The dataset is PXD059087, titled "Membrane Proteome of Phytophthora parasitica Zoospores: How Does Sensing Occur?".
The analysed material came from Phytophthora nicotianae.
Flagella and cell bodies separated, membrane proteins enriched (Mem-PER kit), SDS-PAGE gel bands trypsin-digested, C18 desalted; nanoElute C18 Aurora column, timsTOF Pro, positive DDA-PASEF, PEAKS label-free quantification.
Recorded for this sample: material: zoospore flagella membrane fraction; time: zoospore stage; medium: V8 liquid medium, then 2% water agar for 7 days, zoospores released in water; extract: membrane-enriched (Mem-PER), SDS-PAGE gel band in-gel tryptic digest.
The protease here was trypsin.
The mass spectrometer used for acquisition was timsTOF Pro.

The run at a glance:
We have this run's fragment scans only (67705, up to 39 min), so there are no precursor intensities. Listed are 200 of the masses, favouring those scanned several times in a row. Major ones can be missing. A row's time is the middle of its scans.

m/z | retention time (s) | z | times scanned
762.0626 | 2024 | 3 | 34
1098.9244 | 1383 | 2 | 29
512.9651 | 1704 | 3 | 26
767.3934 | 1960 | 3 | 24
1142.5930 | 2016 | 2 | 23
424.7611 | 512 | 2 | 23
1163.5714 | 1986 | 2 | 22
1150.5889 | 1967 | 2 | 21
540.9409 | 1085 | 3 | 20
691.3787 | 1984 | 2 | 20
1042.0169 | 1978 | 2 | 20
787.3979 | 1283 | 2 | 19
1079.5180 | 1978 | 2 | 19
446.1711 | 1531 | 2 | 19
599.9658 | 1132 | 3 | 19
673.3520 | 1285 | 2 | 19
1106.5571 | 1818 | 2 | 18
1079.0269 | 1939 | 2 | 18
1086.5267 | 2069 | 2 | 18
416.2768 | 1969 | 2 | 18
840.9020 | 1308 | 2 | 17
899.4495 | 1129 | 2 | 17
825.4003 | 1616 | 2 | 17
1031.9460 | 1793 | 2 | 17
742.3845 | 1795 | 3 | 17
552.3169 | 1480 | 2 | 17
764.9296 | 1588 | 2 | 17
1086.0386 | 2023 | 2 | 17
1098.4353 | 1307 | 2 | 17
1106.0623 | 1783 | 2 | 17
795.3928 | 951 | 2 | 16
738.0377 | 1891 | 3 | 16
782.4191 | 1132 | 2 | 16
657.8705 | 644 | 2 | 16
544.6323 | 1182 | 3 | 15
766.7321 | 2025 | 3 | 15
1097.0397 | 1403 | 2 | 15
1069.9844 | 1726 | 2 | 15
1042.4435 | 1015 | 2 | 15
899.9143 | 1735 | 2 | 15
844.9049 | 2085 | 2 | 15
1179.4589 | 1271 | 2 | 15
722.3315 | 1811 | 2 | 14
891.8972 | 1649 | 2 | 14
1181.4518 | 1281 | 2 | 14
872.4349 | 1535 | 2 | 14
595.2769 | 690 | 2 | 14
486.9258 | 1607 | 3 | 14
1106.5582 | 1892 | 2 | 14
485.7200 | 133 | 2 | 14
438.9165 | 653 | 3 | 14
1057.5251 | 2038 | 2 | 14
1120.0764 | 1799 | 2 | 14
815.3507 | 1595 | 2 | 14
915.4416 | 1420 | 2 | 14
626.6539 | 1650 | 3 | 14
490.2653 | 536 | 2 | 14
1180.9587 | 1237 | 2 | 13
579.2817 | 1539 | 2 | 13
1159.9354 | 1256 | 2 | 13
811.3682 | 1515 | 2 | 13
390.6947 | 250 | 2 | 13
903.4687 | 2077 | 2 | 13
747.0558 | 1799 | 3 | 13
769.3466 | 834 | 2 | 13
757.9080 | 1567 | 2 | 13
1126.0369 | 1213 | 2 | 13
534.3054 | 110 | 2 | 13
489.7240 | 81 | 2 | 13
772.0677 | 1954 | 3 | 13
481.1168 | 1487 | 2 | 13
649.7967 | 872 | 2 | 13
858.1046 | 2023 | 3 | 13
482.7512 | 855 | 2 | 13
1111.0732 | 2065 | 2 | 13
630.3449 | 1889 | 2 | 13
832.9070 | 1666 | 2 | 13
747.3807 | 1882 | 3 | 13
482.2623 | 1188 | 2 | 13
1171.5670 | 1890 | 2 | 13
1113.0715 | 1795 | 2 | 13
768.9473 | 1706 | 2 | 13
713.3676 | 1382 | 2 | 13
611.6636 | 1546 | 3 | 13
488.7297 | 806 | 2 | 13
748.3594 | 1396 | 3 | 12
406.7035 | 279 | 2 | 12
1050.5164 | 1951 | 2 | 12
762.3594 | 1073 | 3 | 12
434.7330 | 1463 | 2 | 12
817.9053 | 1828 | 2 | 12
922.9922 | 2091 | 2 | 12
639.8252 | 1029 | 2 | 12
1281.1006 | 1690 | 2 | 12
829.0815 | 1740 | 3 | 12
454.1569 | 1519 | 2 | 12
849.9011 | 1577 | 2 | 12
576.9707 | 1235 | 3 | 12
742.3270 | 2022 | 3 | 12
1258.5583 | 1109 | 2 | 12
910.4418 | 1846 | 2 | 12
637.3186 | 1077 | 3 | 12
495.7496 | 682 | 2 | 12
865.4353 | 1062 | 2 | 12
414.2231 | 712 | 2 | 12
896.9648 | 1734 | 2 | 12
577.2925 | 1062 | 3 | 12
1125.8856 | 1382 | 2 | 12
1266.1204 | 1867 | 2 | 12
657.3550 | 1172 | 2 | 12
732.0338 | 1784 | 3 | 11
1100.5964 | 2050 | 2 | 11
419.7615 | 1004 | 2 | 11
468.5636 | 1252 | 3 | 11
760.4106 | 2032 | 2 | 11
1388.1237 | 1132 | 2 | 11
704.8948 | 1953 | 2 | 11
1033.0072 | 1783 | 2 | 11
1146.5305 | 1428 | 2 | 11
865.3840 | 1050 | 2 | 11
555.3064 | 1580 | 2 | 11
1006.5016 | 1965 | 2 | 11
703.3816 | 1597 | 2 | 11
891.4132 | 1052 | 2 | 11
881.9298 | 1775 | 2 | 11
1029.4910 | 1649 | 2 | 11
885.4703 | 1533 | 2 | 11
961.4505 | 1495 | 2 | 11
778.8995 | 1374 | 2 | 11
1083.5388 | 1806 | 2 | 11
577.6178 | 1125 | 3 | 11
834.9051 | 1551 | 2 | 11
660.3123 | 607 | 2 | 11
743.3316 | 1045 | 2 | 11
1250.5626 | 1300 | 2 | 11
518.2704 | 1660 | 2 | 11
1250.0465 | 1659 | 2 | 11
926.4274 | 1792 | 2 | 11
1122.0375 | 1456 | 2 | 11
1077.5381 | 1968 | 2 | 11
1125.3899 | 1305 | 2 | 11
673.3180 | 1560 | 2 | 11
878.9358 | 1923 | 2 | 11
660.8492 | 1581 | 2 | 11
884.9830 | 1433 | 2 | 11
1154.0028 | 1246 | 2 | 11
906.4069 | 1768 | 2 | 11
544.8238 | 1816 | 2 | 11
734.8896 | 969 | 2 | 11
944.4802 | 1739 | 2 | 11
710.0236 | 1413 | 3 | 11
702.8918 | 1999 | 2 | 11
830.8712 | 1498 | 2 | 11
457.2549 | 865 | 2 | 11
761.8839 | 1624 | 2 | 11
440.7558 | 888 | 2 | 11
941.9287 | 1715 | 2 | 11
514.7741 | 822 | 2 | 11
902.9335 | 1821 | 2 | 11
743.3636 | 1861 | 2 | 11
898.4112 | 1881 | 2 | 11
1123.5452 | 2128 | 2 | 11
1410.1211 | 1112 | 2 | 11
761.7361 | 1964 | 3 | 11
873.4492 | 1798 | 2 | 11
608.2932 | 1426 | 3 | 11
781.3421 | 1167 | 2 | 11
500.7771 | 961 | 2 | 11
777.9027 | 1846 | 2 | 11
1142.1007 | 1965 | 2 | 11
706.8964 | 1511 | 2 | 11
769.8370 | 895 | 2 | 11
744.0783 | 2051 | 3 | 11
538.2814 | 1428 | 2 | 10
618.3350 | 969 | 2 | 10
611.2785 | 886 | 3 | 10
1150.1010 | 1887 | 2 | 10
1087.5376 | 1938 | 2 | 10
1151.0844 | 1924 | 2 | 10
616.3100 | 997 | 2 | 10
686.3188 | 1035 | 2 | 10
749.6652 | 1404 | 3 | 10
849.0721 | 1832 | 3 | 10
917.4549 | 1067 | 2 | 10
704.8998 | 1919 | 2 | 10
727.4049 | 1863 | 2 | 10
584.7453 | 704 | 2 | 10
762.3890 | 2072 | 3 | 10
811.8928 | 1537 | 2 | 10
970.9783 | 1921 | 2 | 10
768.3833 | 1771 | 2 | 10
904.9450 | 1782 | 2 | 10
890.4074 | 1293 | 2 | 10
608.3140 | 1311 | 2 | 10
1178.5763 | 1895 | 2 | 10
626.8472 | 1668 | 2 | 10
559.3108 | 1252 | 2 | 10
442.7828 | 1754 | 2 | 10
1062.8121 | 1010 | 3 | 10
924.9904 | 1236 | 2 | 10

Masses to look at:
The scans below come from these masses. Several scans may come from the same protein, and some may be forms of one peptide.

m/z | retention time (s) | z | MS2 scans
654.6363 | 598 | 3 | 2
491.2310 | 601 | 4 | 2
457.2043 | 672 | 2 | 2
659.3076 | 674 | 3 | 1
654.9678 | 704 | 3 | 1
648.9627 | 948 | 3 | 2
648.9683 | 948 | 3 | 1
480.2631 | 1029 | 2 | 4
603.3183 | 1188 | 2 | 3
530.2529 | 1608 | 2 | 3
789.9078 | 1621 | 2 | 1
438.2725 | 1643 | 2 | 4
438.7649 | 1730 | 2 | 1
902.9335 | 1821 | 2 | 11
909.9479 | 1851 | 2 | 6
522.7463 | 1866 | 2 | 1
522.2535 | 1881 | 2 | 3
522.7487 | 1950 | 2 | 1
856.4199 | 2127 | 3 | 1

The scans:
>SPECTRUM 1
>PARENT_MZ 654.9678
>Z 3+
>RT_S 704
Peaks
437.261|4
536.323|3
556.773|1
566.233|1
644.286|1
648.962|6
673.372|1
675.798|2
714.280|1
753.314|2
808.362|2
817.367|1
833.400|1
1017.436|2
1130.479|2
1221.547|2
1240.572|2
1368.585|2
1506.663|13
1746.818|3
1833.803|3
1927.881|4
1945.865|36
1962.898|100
Proposed sequence: Q[+0.9840]SIQHEEYNC[+57.0215]HVYVR
How sure: more likely than not
Other possibilities: QSIQ[+0.9840]HEEYNC[+57.0215]HVYVR - less likely; QSIQHEEYNC[+57.0215]HVYVR at M+1 - less likely
Source protein: Synaptobrevin protein (AM587_10014908, W2HFU5)
Marked peaks (best match): precursor-H2O³⁺ 648.962, y14 1833.803, y13 1746.818, y4 536.323, y10 1368.585, y12-H2O²⁺ 808.362, b9 1130.479, y11²⁺ 753.314, y10-H2O²⁺ 675.798, y9-H2O 1221.547, y5 673.372, b11²⁺ 714.280, y6 833.400, y12²⁺ 817.367

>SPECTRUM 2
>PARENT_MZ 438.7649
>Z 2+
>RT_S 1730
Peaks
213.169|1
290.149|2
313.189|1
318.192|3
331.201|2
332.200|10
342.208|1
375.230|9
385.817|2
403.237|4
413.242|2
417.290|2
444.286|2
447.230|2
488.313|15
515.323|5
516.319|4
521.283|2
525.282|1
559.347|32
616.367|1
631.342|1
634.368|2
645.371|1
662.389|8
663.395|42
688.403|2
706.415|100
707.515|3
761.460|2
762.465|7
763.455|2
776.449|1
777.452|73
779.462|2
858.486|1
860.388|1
Proposed sequence: VAFALLN[+0.9840]K
How sure: highly likely
Source protein: Synaptobrevin protein (AM587_10014908, W2HFU5)
Marked peaks: y6 706.415, y7 777.452, y5 559.347, y4 488.313, internal-FAL 332.200, y3 375.230, internal-AFAL 403.237, internal-AFA 290.149, internal-ALLN[+0.9840] 413.242

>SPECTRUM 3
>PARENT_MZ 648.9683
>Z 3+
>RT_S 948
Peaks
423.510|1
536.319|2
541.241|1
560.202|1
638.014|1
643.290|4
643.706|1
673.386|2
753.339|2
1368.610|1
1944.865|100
Proposed sequence: [-17.0265]-QSIQHEEYNC[+57.0215]HVYVR
How sure: highly likely
Source protein: Synaptobrevin protein (AM587_10014908, W2HFU5)
Marked peaks: precursor 1944.865, precursor-NH3³⁺ 643.290, y5 673.386, y4 536.319, y11²⁺ 753.339, y10 1368.610

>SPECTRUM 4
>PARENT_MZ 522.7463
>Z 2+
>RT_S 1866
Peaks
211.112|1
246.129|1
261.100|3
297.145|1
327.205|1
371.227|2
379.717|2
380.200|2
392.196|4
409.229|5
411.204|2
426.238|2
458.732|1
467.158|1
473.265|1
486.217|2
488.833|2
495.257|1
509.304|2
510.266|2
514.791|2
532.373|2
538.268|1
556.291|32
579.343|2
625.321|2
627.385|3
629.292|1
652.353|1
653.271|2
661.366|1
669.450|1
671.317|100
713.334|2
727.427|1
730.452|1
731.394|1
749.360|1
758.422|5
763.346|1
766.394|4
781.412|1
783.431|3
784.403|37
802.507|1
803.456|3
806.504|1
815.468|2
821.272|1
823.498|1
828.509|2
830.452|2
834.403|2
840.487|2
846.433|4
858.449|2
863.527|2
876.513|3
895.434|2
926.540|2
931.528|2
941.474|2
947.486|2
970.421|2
Proposed sequence: EMIN[+0.9840]FFSR
How sure: less likely
Source protein: Synaptobrevin protein (AM587_10014908, W2HFU5), if the peptide is right
Marked peaks: y5 671.317, y6 784.403, y4 556.291, y3-NH3 392.196, y6-H2O 766.394, y4-H2O 538.268

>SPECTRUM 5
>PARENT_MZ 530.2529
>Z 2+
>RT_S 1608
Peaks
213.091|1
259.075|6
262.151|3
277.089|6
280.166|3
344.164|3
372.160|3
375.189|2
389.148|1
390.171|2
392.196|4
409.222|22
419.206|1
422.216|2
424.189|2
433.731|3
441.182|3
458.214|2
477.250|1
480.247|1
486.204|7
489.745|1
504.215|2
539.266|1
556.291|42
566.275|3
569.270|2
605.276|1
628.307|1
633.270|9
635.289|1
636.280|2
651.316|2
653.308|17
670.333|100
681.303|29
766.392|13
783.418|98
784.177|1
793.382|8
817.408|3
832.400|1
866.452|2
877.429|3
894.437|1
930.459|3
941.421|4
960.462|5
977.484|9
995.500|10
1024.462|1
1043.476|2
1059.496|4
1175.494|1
Proposed sequence: EM[+15.9949]INFFSR
How sure: almost certain
Source protein: Synaptobrevin protein (AM587_10014908, W2HFU5)
Marked peaks: y5 670.333, y6 783.418, y4 556.291, y3 409.222, y5-NH3 653.308, y6-NH3 766.392, b5-H2O 633.270, b4-H2O 486.204, b2 277.089, b2-H2O 259.075, precursor 1059.496, y3-NH3 392.196, y2 262.151, b3-H2O 372.160, y7 930.459, b3 390.171, b4 504.215, y7-CH4SO 866.452, y4-NH3 539.266

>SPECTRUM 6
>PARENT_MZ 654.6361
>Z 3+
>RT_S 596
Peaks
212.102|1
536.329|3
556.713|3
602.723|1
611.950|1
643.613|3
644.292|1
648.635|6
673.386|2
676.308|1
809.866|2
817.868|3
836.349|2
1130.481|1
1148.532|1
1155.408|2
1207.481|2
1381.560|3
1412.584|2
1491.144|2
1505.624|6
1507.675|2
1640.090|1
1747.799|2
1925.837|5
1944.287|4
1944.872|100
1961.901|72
Proposed sequence: QSIQHEEYNC[+57.0215]HVYVR
How sure: about even
Source protein: Synaptobrevin protein (AM587_10014908, W2HFU5), if the peptide is right
Marked peaks: precursor 1961.901, precursor-H2O³⁺ 648.635, y4 536.329, b13-NH3²⁺ 836.349, y5 673.386, y14³⁺ 611.950

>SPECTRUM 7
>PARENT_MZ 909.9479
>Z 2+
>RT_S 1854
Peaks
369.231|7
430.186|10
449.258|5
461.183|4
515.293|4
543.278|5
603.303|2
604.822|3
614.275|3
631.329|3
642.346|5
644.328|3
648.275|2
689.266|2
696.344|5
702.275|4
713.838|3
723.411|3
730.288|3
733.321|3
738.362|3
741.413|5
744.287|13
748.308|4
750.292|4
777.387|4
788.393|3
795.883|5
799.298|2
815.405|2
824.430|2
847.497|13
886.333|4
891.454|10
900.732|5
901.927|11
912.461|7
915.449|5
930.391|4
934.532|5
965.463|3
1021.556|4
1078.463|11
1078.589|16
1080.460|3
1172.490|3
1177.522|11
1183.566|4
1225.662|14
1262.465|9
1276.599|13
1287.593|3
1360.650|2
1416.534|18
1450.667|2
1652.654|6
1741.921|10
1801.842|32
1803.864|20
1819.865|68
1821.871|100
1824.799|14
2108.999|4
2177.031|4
Proposed sequence: DGLSGIVVC[+71.0371]DQEYPPR
How sure: about even
Source protein: Synaptobrevin protein (AM587_10014908, W2HFU5), if the peptide is right
Marked peaks: y10 1276.599, y8 1078.463, y9 1177.522, b5 430.186, y3 369.231, b8 741.413, b7 642.346, b6 543.278, b9 915.449, b12 1287.593, b8-H2O 723.411, y14-NH3²⁺ 815.405, b13 1450.667

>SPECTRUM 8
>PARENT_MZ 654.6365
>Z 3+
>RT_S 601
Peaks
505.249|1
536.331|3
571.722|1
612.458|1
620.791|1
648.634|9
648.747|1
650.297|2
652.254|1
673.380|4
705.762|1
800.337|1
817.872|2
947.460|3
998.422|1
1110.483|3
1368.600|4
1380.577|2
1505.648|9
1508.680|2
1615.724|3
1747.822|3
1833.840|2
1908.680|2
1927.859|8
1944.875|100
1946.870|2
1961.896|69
Proposed sequence: QSIQHEEYNC[+57.0215]HVYVR
How sure: highly likely
Source protein: Synaptobrevin protein (AM587_10014908, W2HFU5)
Marked peaks: precursor 1961.896, precursor-H2O³⁺ 648.634, y11 1505.648, y5 673.380, y10 1368.600, y12-H2O 1615.724, y7 947.460, y14 1833.840, b8-NH3 998.422

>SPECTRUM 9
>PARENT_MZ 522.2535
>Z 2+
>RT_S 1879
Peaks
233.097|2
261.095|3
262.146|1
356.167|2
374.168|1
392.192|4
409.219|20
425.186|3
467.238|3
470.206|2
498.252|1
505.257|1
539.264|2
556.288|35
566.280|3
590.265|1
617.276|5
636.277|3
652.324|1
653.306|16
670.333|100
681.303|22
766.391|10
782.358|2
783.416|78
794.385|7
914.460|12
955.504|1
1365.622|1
Against scan 5, this peptide measures about 16.00 Da lighter. Recurring here: scan 5's y2, y3, y4, y5 and y6. Moved by the same mass: that scan's b2 to 261.095, b3 to 374.168, y7 to 914.460.
Proposed sequence: EMINFFSR
How sure: almost certain
Source protein: Synaptobrevin protein (AM587_10014908, W2HFU5)
Marked peaks: y5 670.333, y6 783.416, y4 556.288, y3 409.219, y5-NH3 653.306, y7 914.460, y6-NH3 766.391, b5-H2O 617.276, y3-NH3 392.192, b2 261.095, b3-H2O 356.167, b4-H2O 470.206, a2 233.097, y4-NH3 539.264, b6 782.358, y5-H2O 652.324, b3 374.168, y2 262.146

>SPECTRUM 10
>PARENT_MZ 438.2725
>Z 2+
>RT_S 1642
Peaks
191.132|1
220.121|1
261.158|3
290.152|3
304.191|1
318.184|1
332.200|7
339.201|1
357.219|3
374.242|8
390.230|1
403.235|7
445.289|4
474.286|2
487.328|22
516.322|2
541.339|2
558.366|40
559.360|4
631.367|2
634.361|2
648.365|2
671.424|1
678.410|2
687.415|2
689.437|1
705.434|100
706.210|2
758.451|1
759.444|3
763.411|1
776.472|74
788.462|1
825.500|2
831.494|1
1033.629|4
Compared with scan 2, the neutral mass is about 0.98 Da lighter. Moved by the same mass: that scan's y3 to 374.242, y4 to 487.328, y5 to 558.366, y6 to 705.434, y7 to 776.472.
Proposed sequence: VAFALLNK
How sure: almost certain
Source protein: Synaptobrevin protein (AM587_10014908, W2HFU5)
Marked peaks: y6 705.434, y7 776.472, y5 558.366, y4 487.328, y3 374.242, internal-AFAL 403.235, internal-FAL 332.200, y7-NH3 759.444, y2 261.158, y3-NH3 357.219, internal-AFA 290.152, y5-NH3 541.339, b3 318.184

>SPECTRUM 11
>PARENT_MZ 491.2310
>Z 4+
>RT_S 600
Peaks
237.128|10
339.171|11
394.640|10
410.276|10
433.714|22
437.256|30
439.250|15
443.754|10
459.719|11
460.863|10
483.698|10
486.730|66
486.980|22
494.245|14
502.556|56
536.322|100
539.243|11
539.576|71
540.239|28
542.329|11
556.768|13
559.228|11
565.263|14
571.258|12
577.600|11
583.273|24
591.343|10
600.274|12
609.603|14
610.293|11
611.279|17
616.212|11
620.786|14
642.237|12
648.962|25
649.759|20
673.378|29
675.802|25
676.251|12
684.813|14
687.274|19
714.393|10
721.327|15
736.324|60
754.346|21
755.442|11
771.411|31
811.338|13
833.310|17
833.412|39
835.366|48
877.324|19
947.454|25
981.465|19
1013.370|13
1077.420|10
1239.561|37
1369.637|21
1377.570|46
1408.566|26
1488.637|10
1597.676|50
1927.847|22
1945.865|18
Proposed sequence: QSIQHEEYNC[+57.0215]HVYVR
How sure: almost certain
Source protein: Synaptobrevin protein (AM587_10014908, W2HFU5)
Marked peaks: y4 536.322, precursor-H2O⁴⁺ 486.730, y11³⁺ 502.556, b7-NH3 835.366, y6 833.412, y9 1239.561, y3 437.256, y5 673.378, b11-H2O 1408.566, y7 947.454, y10-H2O²⁺ 675.802, precursor-NH3⁴⁺ 486.980, y9-H2O²⁺ 611.279, y10²⁺ 684.813, y11-NH3 1488.637

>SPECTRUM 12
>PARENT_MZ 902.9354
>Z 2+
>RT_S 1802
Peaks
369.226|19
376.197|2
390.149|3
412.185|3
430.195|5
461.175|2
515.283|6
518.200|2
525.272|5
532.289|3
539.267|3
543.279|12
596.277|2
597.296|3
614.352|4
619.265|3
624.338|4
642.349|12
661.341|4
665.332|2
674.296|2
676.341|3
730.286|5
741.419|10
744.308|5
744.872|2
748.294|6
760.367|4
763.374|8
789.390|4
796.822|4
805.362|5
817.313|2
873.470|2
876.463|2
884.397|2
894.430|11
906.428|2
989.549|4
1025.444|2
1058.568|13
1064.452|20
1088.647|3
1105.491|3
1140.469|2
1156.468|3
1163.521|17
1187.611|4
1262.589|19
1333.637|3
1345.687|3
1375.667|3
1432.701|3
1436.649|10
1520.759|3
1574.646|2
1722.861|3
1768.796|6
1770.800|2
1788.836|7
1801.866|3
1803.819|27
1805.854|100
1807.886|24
Proposed sequence: DGLSGIVVC[+57.0215]DQEYPPR
How sure: almost certain
Source protein: Synaptobrevin protein (AM587_10014908, W2HFU5)
Marked peaks: y8 1064.452, y10 1262.589, y3 369.226, y9 1163.521, b7 642.349, b6 543.279, b13 1436.649, b8 741.419, a6 515.283, b5 430.195, b6-H2O 525.272, y13²⁺ 760.367, a7 614.352, y6 789.390, b7-H2O 624.338, y12 1432.701, b5-H2O 412.185, y11 1375.667, y4 532.289

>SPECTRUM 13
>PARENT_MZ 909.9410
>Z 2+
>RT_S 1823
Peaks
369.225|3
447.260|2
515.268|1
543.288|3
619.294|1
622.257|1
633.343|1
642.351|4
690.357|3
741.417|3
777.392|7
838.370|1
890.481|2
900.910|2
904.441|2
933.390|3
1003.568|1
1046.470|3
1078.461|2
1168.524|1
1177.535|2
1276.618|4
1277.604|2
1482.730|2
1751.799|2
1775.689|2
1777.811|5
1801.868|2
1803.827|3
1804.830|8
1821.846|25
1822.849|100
Proposed sequence: none found

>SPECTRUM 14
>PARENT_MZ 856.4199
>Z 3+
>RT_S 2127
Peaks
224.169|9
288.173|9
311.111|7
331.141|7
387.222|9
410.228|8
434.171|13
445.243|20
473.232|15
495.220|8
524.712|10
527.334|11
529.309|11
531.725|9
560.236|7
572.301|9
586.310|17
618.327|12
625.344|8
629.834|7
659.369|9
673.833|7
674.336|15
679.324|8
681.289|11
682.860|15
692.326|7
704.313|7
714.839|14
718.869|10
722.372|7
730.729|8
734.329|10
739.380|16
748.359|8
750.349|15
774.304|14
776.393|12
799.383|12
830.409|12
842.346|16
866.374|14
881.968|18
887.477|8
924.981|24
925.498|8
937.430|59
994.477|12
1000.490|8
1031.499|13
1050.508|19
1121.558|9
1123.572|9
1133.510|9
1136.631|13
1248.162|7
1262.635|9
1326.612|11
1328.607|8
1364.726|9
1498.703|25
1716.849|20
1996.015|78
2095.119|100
Proposed sequence: TQSGNPQEFAALTTALAEYQDPSK
How sure: about even
Source protein: Synaptobrevin protein (AM587_10014908, W2HFU5), if the peptide is right
Marked peaks: y8 937.430, y9 1050.508, y7 866.374, y19-H2O²⁺ 1031.499, y13²⁺ 718.869, y10 1121.558, b13-NH3 1328.607

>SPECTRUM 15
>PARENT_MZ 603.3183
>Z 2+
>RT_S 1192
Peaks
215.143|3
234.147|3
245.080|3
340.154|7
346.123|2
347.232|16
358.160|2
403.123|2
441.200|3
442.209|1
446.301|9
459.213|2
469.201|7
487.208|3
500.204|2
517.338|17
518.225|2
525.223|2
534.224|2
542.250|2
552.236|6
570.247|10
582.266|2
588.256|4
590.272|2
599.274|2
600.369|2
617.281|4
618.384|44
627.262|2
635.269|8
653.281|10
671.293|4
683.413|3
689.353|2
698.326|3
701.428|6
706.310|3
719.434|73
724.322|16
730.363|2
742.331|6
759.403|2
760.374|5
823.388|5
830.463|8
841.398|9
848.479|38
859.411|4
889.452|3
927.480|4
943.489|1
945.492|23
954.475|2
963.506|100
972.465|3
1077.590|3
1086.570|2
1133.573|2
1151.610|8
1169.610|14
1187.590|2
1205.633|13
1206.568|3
Proposed sequence: ELDETTAVLSK
How sure: almost certain
Source protein: Synaptobrevin protein (AM587_10014908, W2HFU5)
Marked peaks: y9 963.506, y7 719.434, y6 618.384, y8 848.479, y9-H2O 945.492, y5 517.338, y3 347.232, precursor 1205.633, b5-H2O 570.247, y4 446.301, b8-H2O 841.398, y8-H2O 830.463, b4-H2O 469.201, b3-H2O 340.154, b7-H2O 742.331, y7-H2O 701.428, b6-H2O 671.293, b5 588.256, b8 859.411, b4 487.208, a2 215.143, internal-DE 245.080, y2 234.147, b3 358.160, a4 459.213

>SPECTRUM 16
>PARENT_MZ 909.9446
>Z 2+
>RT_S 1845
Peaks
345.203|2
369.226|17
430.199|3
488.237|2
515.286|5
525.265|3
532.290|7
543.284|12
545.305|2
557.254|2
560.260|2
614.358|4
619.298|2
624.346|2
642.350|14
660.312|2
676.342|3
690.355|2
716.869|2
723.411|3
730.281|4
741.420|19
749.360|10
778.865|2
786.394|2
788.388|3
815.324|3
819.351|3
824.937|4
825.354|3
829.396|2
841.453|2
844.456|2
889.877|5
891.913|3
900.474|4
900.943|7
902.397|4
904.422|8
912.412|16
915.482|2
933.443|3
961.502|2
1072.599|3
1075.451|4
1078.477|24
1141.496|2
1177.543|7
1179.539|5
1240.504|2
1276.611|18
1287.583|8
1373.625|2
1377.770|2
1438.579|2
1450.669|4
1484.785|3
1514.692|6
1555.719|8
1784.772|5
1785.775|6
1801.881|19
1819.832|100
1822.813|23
Proposed sequence: DGLSGIVVC[+71.0371]DQEYPPR
How sure: about even
Source protein: Synaptobrevin protein (AM587_10014908, W2HFU5), if the peptide is right
Marked peaks: y8 1078.477, b8 741.420, y10 1276.611, y3 369.226, b7 642.350, b6 543.284, b12 1287.583, y7 904.422, y9 1177.543, precursor-H2O²⁺ 900.943, y4 532.290, a6 515.286, b13 1450.669, a7 614.358, b6-H2O 525.265, b5 430.199, b8-H2O 723.411, b9 915.482, b7-H2O 624.346

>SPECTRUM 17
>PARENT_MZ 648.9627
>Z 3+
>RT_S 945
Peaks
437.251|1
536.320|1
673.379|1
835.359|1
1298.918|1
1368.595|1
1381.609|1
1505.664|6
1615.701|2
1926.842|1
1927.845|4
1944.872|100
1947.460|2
The same precursor as scan 3 and at about the same time. Recurring here: that scan's y4, y5 and y10.
Proposed sequence: [-17.0265]-QSIQHEEYNC[+57.0215]HVYVR
How sure: highly likely
Source protein: Synaptobrevin protein (AM587_10014908, W2HFU5)
Marked peaks: precursor 1944.872, y11 1505.664, y12-H2O 1615.701, y5 673.379, y4 536.320, b7 835.359, y10 1368.595, y3 437.251

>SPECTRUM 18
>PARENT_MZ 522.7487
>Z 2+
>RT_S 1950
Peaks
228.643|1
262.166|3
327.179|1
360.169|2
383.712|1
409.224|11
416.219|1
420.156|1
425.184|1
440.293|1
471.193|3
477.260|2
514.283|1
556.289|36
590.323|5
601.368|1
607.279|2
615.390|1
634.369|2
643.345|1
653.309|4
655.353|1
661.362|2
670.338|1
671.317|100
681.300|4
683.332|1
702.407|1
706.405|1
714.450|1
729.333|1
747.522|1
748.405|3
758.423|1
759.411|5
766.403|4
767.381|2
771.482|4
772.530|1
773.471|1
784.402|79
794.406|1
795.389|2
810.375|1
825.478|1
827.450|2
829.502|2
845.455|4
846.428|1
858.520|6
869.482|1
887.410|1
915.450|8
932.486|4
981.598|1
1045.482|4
Compared with scan 9, this peptide measures about 0.99 Da heavier. Shared peaks include scan 9's y3 and y4. Moved by the same mass: that scan's y5 to 671.317, y6 to 784.402, y7 to 915.450.
Proposed sequence: EMIN[+0.9840]FFSR
How sure: almost certain
Source protein: Synaptobrevin protein (AM587_10014908, W2HFU5)
Marked peaks: y5 671.317, y6 784.402, y4 556.289, y3 409.224, y7 915.450, y5-H2O 653.309, b4-H2O 471.193, y6-NH3 767.381

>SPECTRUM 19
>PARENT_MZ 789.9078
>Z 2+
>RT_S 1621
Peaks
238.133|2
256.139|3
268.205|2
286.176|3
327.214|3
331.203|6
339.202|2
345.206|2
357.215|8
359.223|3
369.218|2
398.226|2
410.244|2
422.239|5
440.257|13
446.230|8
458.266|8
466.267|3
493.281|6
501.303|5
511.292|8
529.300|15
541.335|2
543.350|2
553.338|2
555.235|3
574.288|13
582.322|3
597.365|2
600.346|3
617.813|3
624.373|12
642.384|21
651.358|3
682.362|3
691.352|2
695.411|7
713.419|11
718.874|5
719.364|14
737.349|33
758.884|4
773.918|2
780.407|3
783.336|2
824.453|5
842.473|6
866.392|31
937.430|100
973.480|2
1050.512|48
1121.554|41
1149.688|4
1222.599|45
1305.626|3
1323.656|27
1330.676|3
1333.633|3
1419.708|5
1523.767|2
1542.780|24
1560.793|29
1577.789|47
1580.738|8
Proposed sequence: AALTTALAEYQDPSK
How sure: almost certain
Source protein: Synaptobrevin protein (AM587_10014908, W2HFU5)
Marked peaks: y8 937.430, y9 1050.512, y11 1222.599, y10 1121.554, y6 737.349, y7 866.392, y12 1323.656, b7 642.384, b6 529.300, y5 574.288, b5-H2O 440.257, b7-H2O 624.373, b8 713.419, b5 458.266, b6-H2O 511.292, y4 446.230, b4 357.215, b8-H2O 695.411, b9 842.473, y3 331.203, y13²⁺ 718.874, a6 501.303, b9-H2O 824.453, y13-NH3 1419.708, y12-H2O 1305.626, internal-ALT 286.176, b4-H2O 339.202

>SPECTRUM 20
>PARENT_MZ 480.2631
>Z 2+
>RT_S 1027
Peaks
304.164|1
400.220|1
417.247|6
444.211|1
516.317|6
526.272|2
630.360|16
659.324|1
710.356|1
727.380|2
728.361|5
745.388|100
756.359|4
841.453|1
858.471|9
Proposed sequence: TIDNVLER
How sure: almost certain
Source protein: Synaptobrevin protein (AM587_10014908, W2HFU5)
Marked peaks: y6 745.388, y5 630.360, y7 858.471, y4 516.317, y3 417.247, y6-NH3 728.361, y6-H2O 727.380, y2 304.164, y3-NH3 400.220, y7-NH3 841.453, b4 444.211

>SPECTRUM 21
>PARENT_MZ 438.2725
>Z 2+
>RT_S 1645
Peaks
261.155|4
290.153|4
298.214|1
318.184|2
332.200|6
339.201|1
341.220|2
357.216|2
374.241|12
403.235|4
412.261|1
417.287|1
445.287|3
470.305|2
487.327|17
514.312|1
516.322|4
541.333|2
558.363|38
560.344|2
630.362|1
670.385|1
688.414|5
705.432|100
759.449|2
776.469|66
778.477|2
Same precursor as scan 10 and at about the same time. Recurring here: scan 10's b3, y2, y3, y4, y5, y6 and y7.
Proposed sequence: VAFALLNK
How sure: almost certain
Source protein: Synaptobrevin protein (AM587_10014908, W2HFU5)
Marked peaks: y6 705.432, y7 776.469, y5 558.363, y4 487.327, y3 374.241, internal-FAL 332.200, y2 261.155, internal-AFAL 403.235, internal-AFA 290.153, b3 318.184, y7-NH3 759.449, y5-NH3 541.333, y3-NH3 357.216, internal-LLN 341.220, internal-ALL 298.214

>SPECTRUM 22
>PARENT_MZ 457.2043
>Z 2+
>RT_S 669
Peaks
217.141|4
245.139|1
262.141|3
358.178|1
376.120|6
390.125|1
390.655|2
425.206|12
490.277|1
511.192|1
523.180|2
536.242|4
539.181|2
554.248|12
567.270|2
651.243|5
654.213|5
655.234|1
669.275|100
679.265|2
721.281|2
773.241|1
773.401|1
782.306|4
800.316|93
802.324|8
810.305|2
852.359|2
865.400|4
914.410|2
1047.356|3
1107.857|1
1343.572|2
Proposed sequence: LMDEYDK
How sure: almost certain
Source protein: Synaptobrevin protein (AM587_10014908, W2HFU5)
Marked peaks: y5 669.275, y6 800.316, y4 554.248, y3 425.206, internal-MDE 376.120, y6-H2O 782.306, a2 217.141, y4-H2O 536.242, y2 262.141, internal-MDEY 539.181

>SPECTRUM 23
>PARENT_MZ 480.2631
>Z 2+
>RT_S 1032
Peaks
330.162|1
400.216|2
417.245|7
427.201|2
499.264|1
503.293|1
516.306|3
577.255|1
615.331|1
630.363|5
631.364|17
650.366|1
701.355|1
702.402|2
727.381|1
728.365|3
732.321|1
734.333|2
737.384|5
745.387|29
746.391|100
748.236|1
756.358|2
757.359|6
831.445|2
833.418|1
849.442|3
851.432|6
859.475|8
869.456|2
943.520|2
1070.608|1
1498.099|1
Same precursor as scan 20 and at about the same time. The peaks in common include that scan's y3, y4, y5 and y6.
Proposed sequence: TIDNVLER
How sure: almost certain
Source protein: Synaptobrevin protein (AM587_10014908, W2HFU5)
Marked peaks: y6 745.387, y3 417.245, y5 630.363, y4 516.306, y6-NH3 728.365, y3-NH3 400.216, b3 330.162, y6-H2O 727.381

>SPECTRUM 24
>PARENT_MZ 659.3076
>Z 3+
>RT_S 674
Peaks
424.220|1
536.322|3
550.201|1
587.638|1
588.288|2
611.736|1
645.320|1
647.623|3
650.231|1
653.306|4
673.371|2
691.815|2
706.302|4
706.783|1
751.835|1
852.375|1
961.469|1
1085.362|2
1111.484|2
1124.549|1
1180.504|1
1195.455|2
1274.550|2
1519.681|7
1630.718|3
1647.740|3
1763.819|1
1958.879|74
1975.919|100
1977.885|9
Proposed sequence: QSIQHEEYNC[+71.0371]HVYVR
How sure: about even
Source protein: Synaptobrevin protein (AM587_10014908, W2HFU5), if the peptide is right
Marked peaks: precursor 1975.919, y11 1519.681, precursor-H2O³⁺ 653.306, y12-NH3 1630.718, y12 1647.740, y4 536.322, b9-H2O 1111.484, y5 673.371, y10²⁺ 691.815, y6²⁺ 424.220, y7 961.469, b7 852.375, y8 1124.549, y11-NH3²⁺ 751.835

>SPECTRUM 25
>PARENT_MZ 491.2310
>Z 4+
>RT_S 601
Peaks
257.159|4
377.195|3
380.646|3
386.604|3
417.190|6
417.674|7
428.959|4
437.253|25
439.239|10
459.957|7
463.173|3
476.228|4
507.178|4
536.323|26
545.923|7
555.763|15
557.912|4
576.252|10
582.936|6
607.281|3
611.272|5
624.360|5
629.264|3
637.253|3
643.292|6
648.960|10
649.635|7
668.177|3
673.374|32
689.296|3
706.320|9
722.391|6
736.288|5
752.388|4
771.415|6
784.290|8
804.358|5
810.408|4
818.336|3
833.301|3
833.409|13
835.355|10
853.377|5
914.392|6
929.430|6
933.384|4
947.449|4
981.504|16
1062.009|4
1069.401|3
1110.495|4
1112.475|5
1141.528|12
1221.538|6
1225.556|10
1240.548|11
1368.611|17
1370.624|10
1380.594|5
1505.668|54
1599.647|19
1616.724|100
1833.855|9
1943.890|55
The same precursor as scan 11 and at about the same time. Recurring here: scan 11's y3, y4, y5, y6 and y7.
Proposed sequence: QSIQHEEYNC[+57.0215]HVYVR
How sure: almost certain
Source protein: Synaptobrevin protein (AM587_10014908, W2HFU5)
Marked peaks: y11 1505.668, y5 673.374, y4 536.323, y3 437.253, y10 1368.611, y8²⁺ 555.763, y6 833.409, b7-NH3 835.355, y14 1833.855, b6-NH3 706.320, y9-H2O 1221.538, y13³⁺ 582.936, y9-H2O²⁺ 611.272, b9-NH3 1112.475, y7 947.449, y2-NH3 257.159, y8 1110.495

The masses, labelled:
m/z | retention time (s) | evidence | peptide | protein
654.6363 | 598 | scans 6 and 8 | QSIQHEEYNC[+57.0215]HVYVR | Synaptobrevin protein (W2HFU5)
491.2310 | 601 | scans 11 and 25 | QSIQHEEYNC[+57.0215]HVYVR | Synaptobrevin protein (W2HFU5)
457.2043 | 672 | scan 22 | LMDEYDK | Synaptobrevin protein (W2HFU5)
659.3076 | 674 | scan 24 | QSIQHEEYNC[+71.0371]HVYVR (only a guess) | Synaptobrevin protein (W2HFU5), if the peptide is right
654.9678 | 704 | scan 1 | Q[+0.9840]SIQHEEYNC[+57.0215]HVYVR (modification uncertain) | Synaptobrevin protein (W2HFU5)
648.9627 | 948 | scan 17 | [-17.0265]-QSIQHEEYNC[+57.0215]HVYVR | Synaptobrevin protein (W2HFU5)
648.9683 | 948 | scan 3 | [-17.0265]-QSIQHEEYNC[+57.0215]HVYVR | Synaptobrevin protein (W2HFU5)
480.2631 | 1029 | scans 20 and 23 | TIDNVLER | Synaptobrevin protein (W2HFU5)
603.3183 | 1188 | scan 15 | ELDETTAVLSK | Synaptobrevin protein (W2HFU5)
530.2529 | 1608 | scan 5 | EM[+15.9949]INFFSR | Synaptobrevin protein (W2HFU5)
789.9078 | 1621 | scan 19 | AALTTALAEYQDPSK | Synaptobrevin protein (W2HFU5)
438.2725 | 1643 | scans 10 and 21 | VAFALLNK | Synaptobrevin protein (W2HFU5)
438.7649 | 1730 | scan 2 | VAFALLN[+0.9840]K | Synaptobrevin protein (W2HFU5)
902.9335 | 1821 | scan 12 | DGLSGIVVC[+57.0215]DQEYPPR | Synaptobrevin protein (W2HFU5)
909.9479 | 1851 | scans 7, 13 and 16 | DGLSGIVVC[+71.0371]DQEYPPR (only a guess) | Synaptobrevin protein (W2HFU5), if the peptide is right
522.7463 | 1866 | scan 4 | EMIN[+0.9840]FFSR (only a guess) | Synaptobrevin protein (W2HFU5), if the peptide is right
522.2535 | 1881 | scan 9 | EMINFFSR | Synaptobrevin protein (W2HFU5)
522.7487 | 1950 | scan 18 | EMIN[+0.9840]FFSR | Synaptobrevin protein (W2HFU5)
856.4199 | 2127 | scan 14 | TQSGNPQEFAALTTALAEYQDPSK (uncertain) | Synaptobrevin protein (W2HFU5), if the peptide is right

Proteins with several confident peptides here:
- Scans 1, 2, 3, 5, 8, 9, 10, 11, 12, 15, 17, 18, 19, 20, 21, 22, 23 and 25: 8 peptides of Synaptobrevin protein (AM587_10014908, W2HFU5). These scans cover residues 40-47, 59-73, 75-105, 122-136 and 146-164 of its 199 residues. Scans 4, 6, 7, 14, 16 and 24 may belong here too.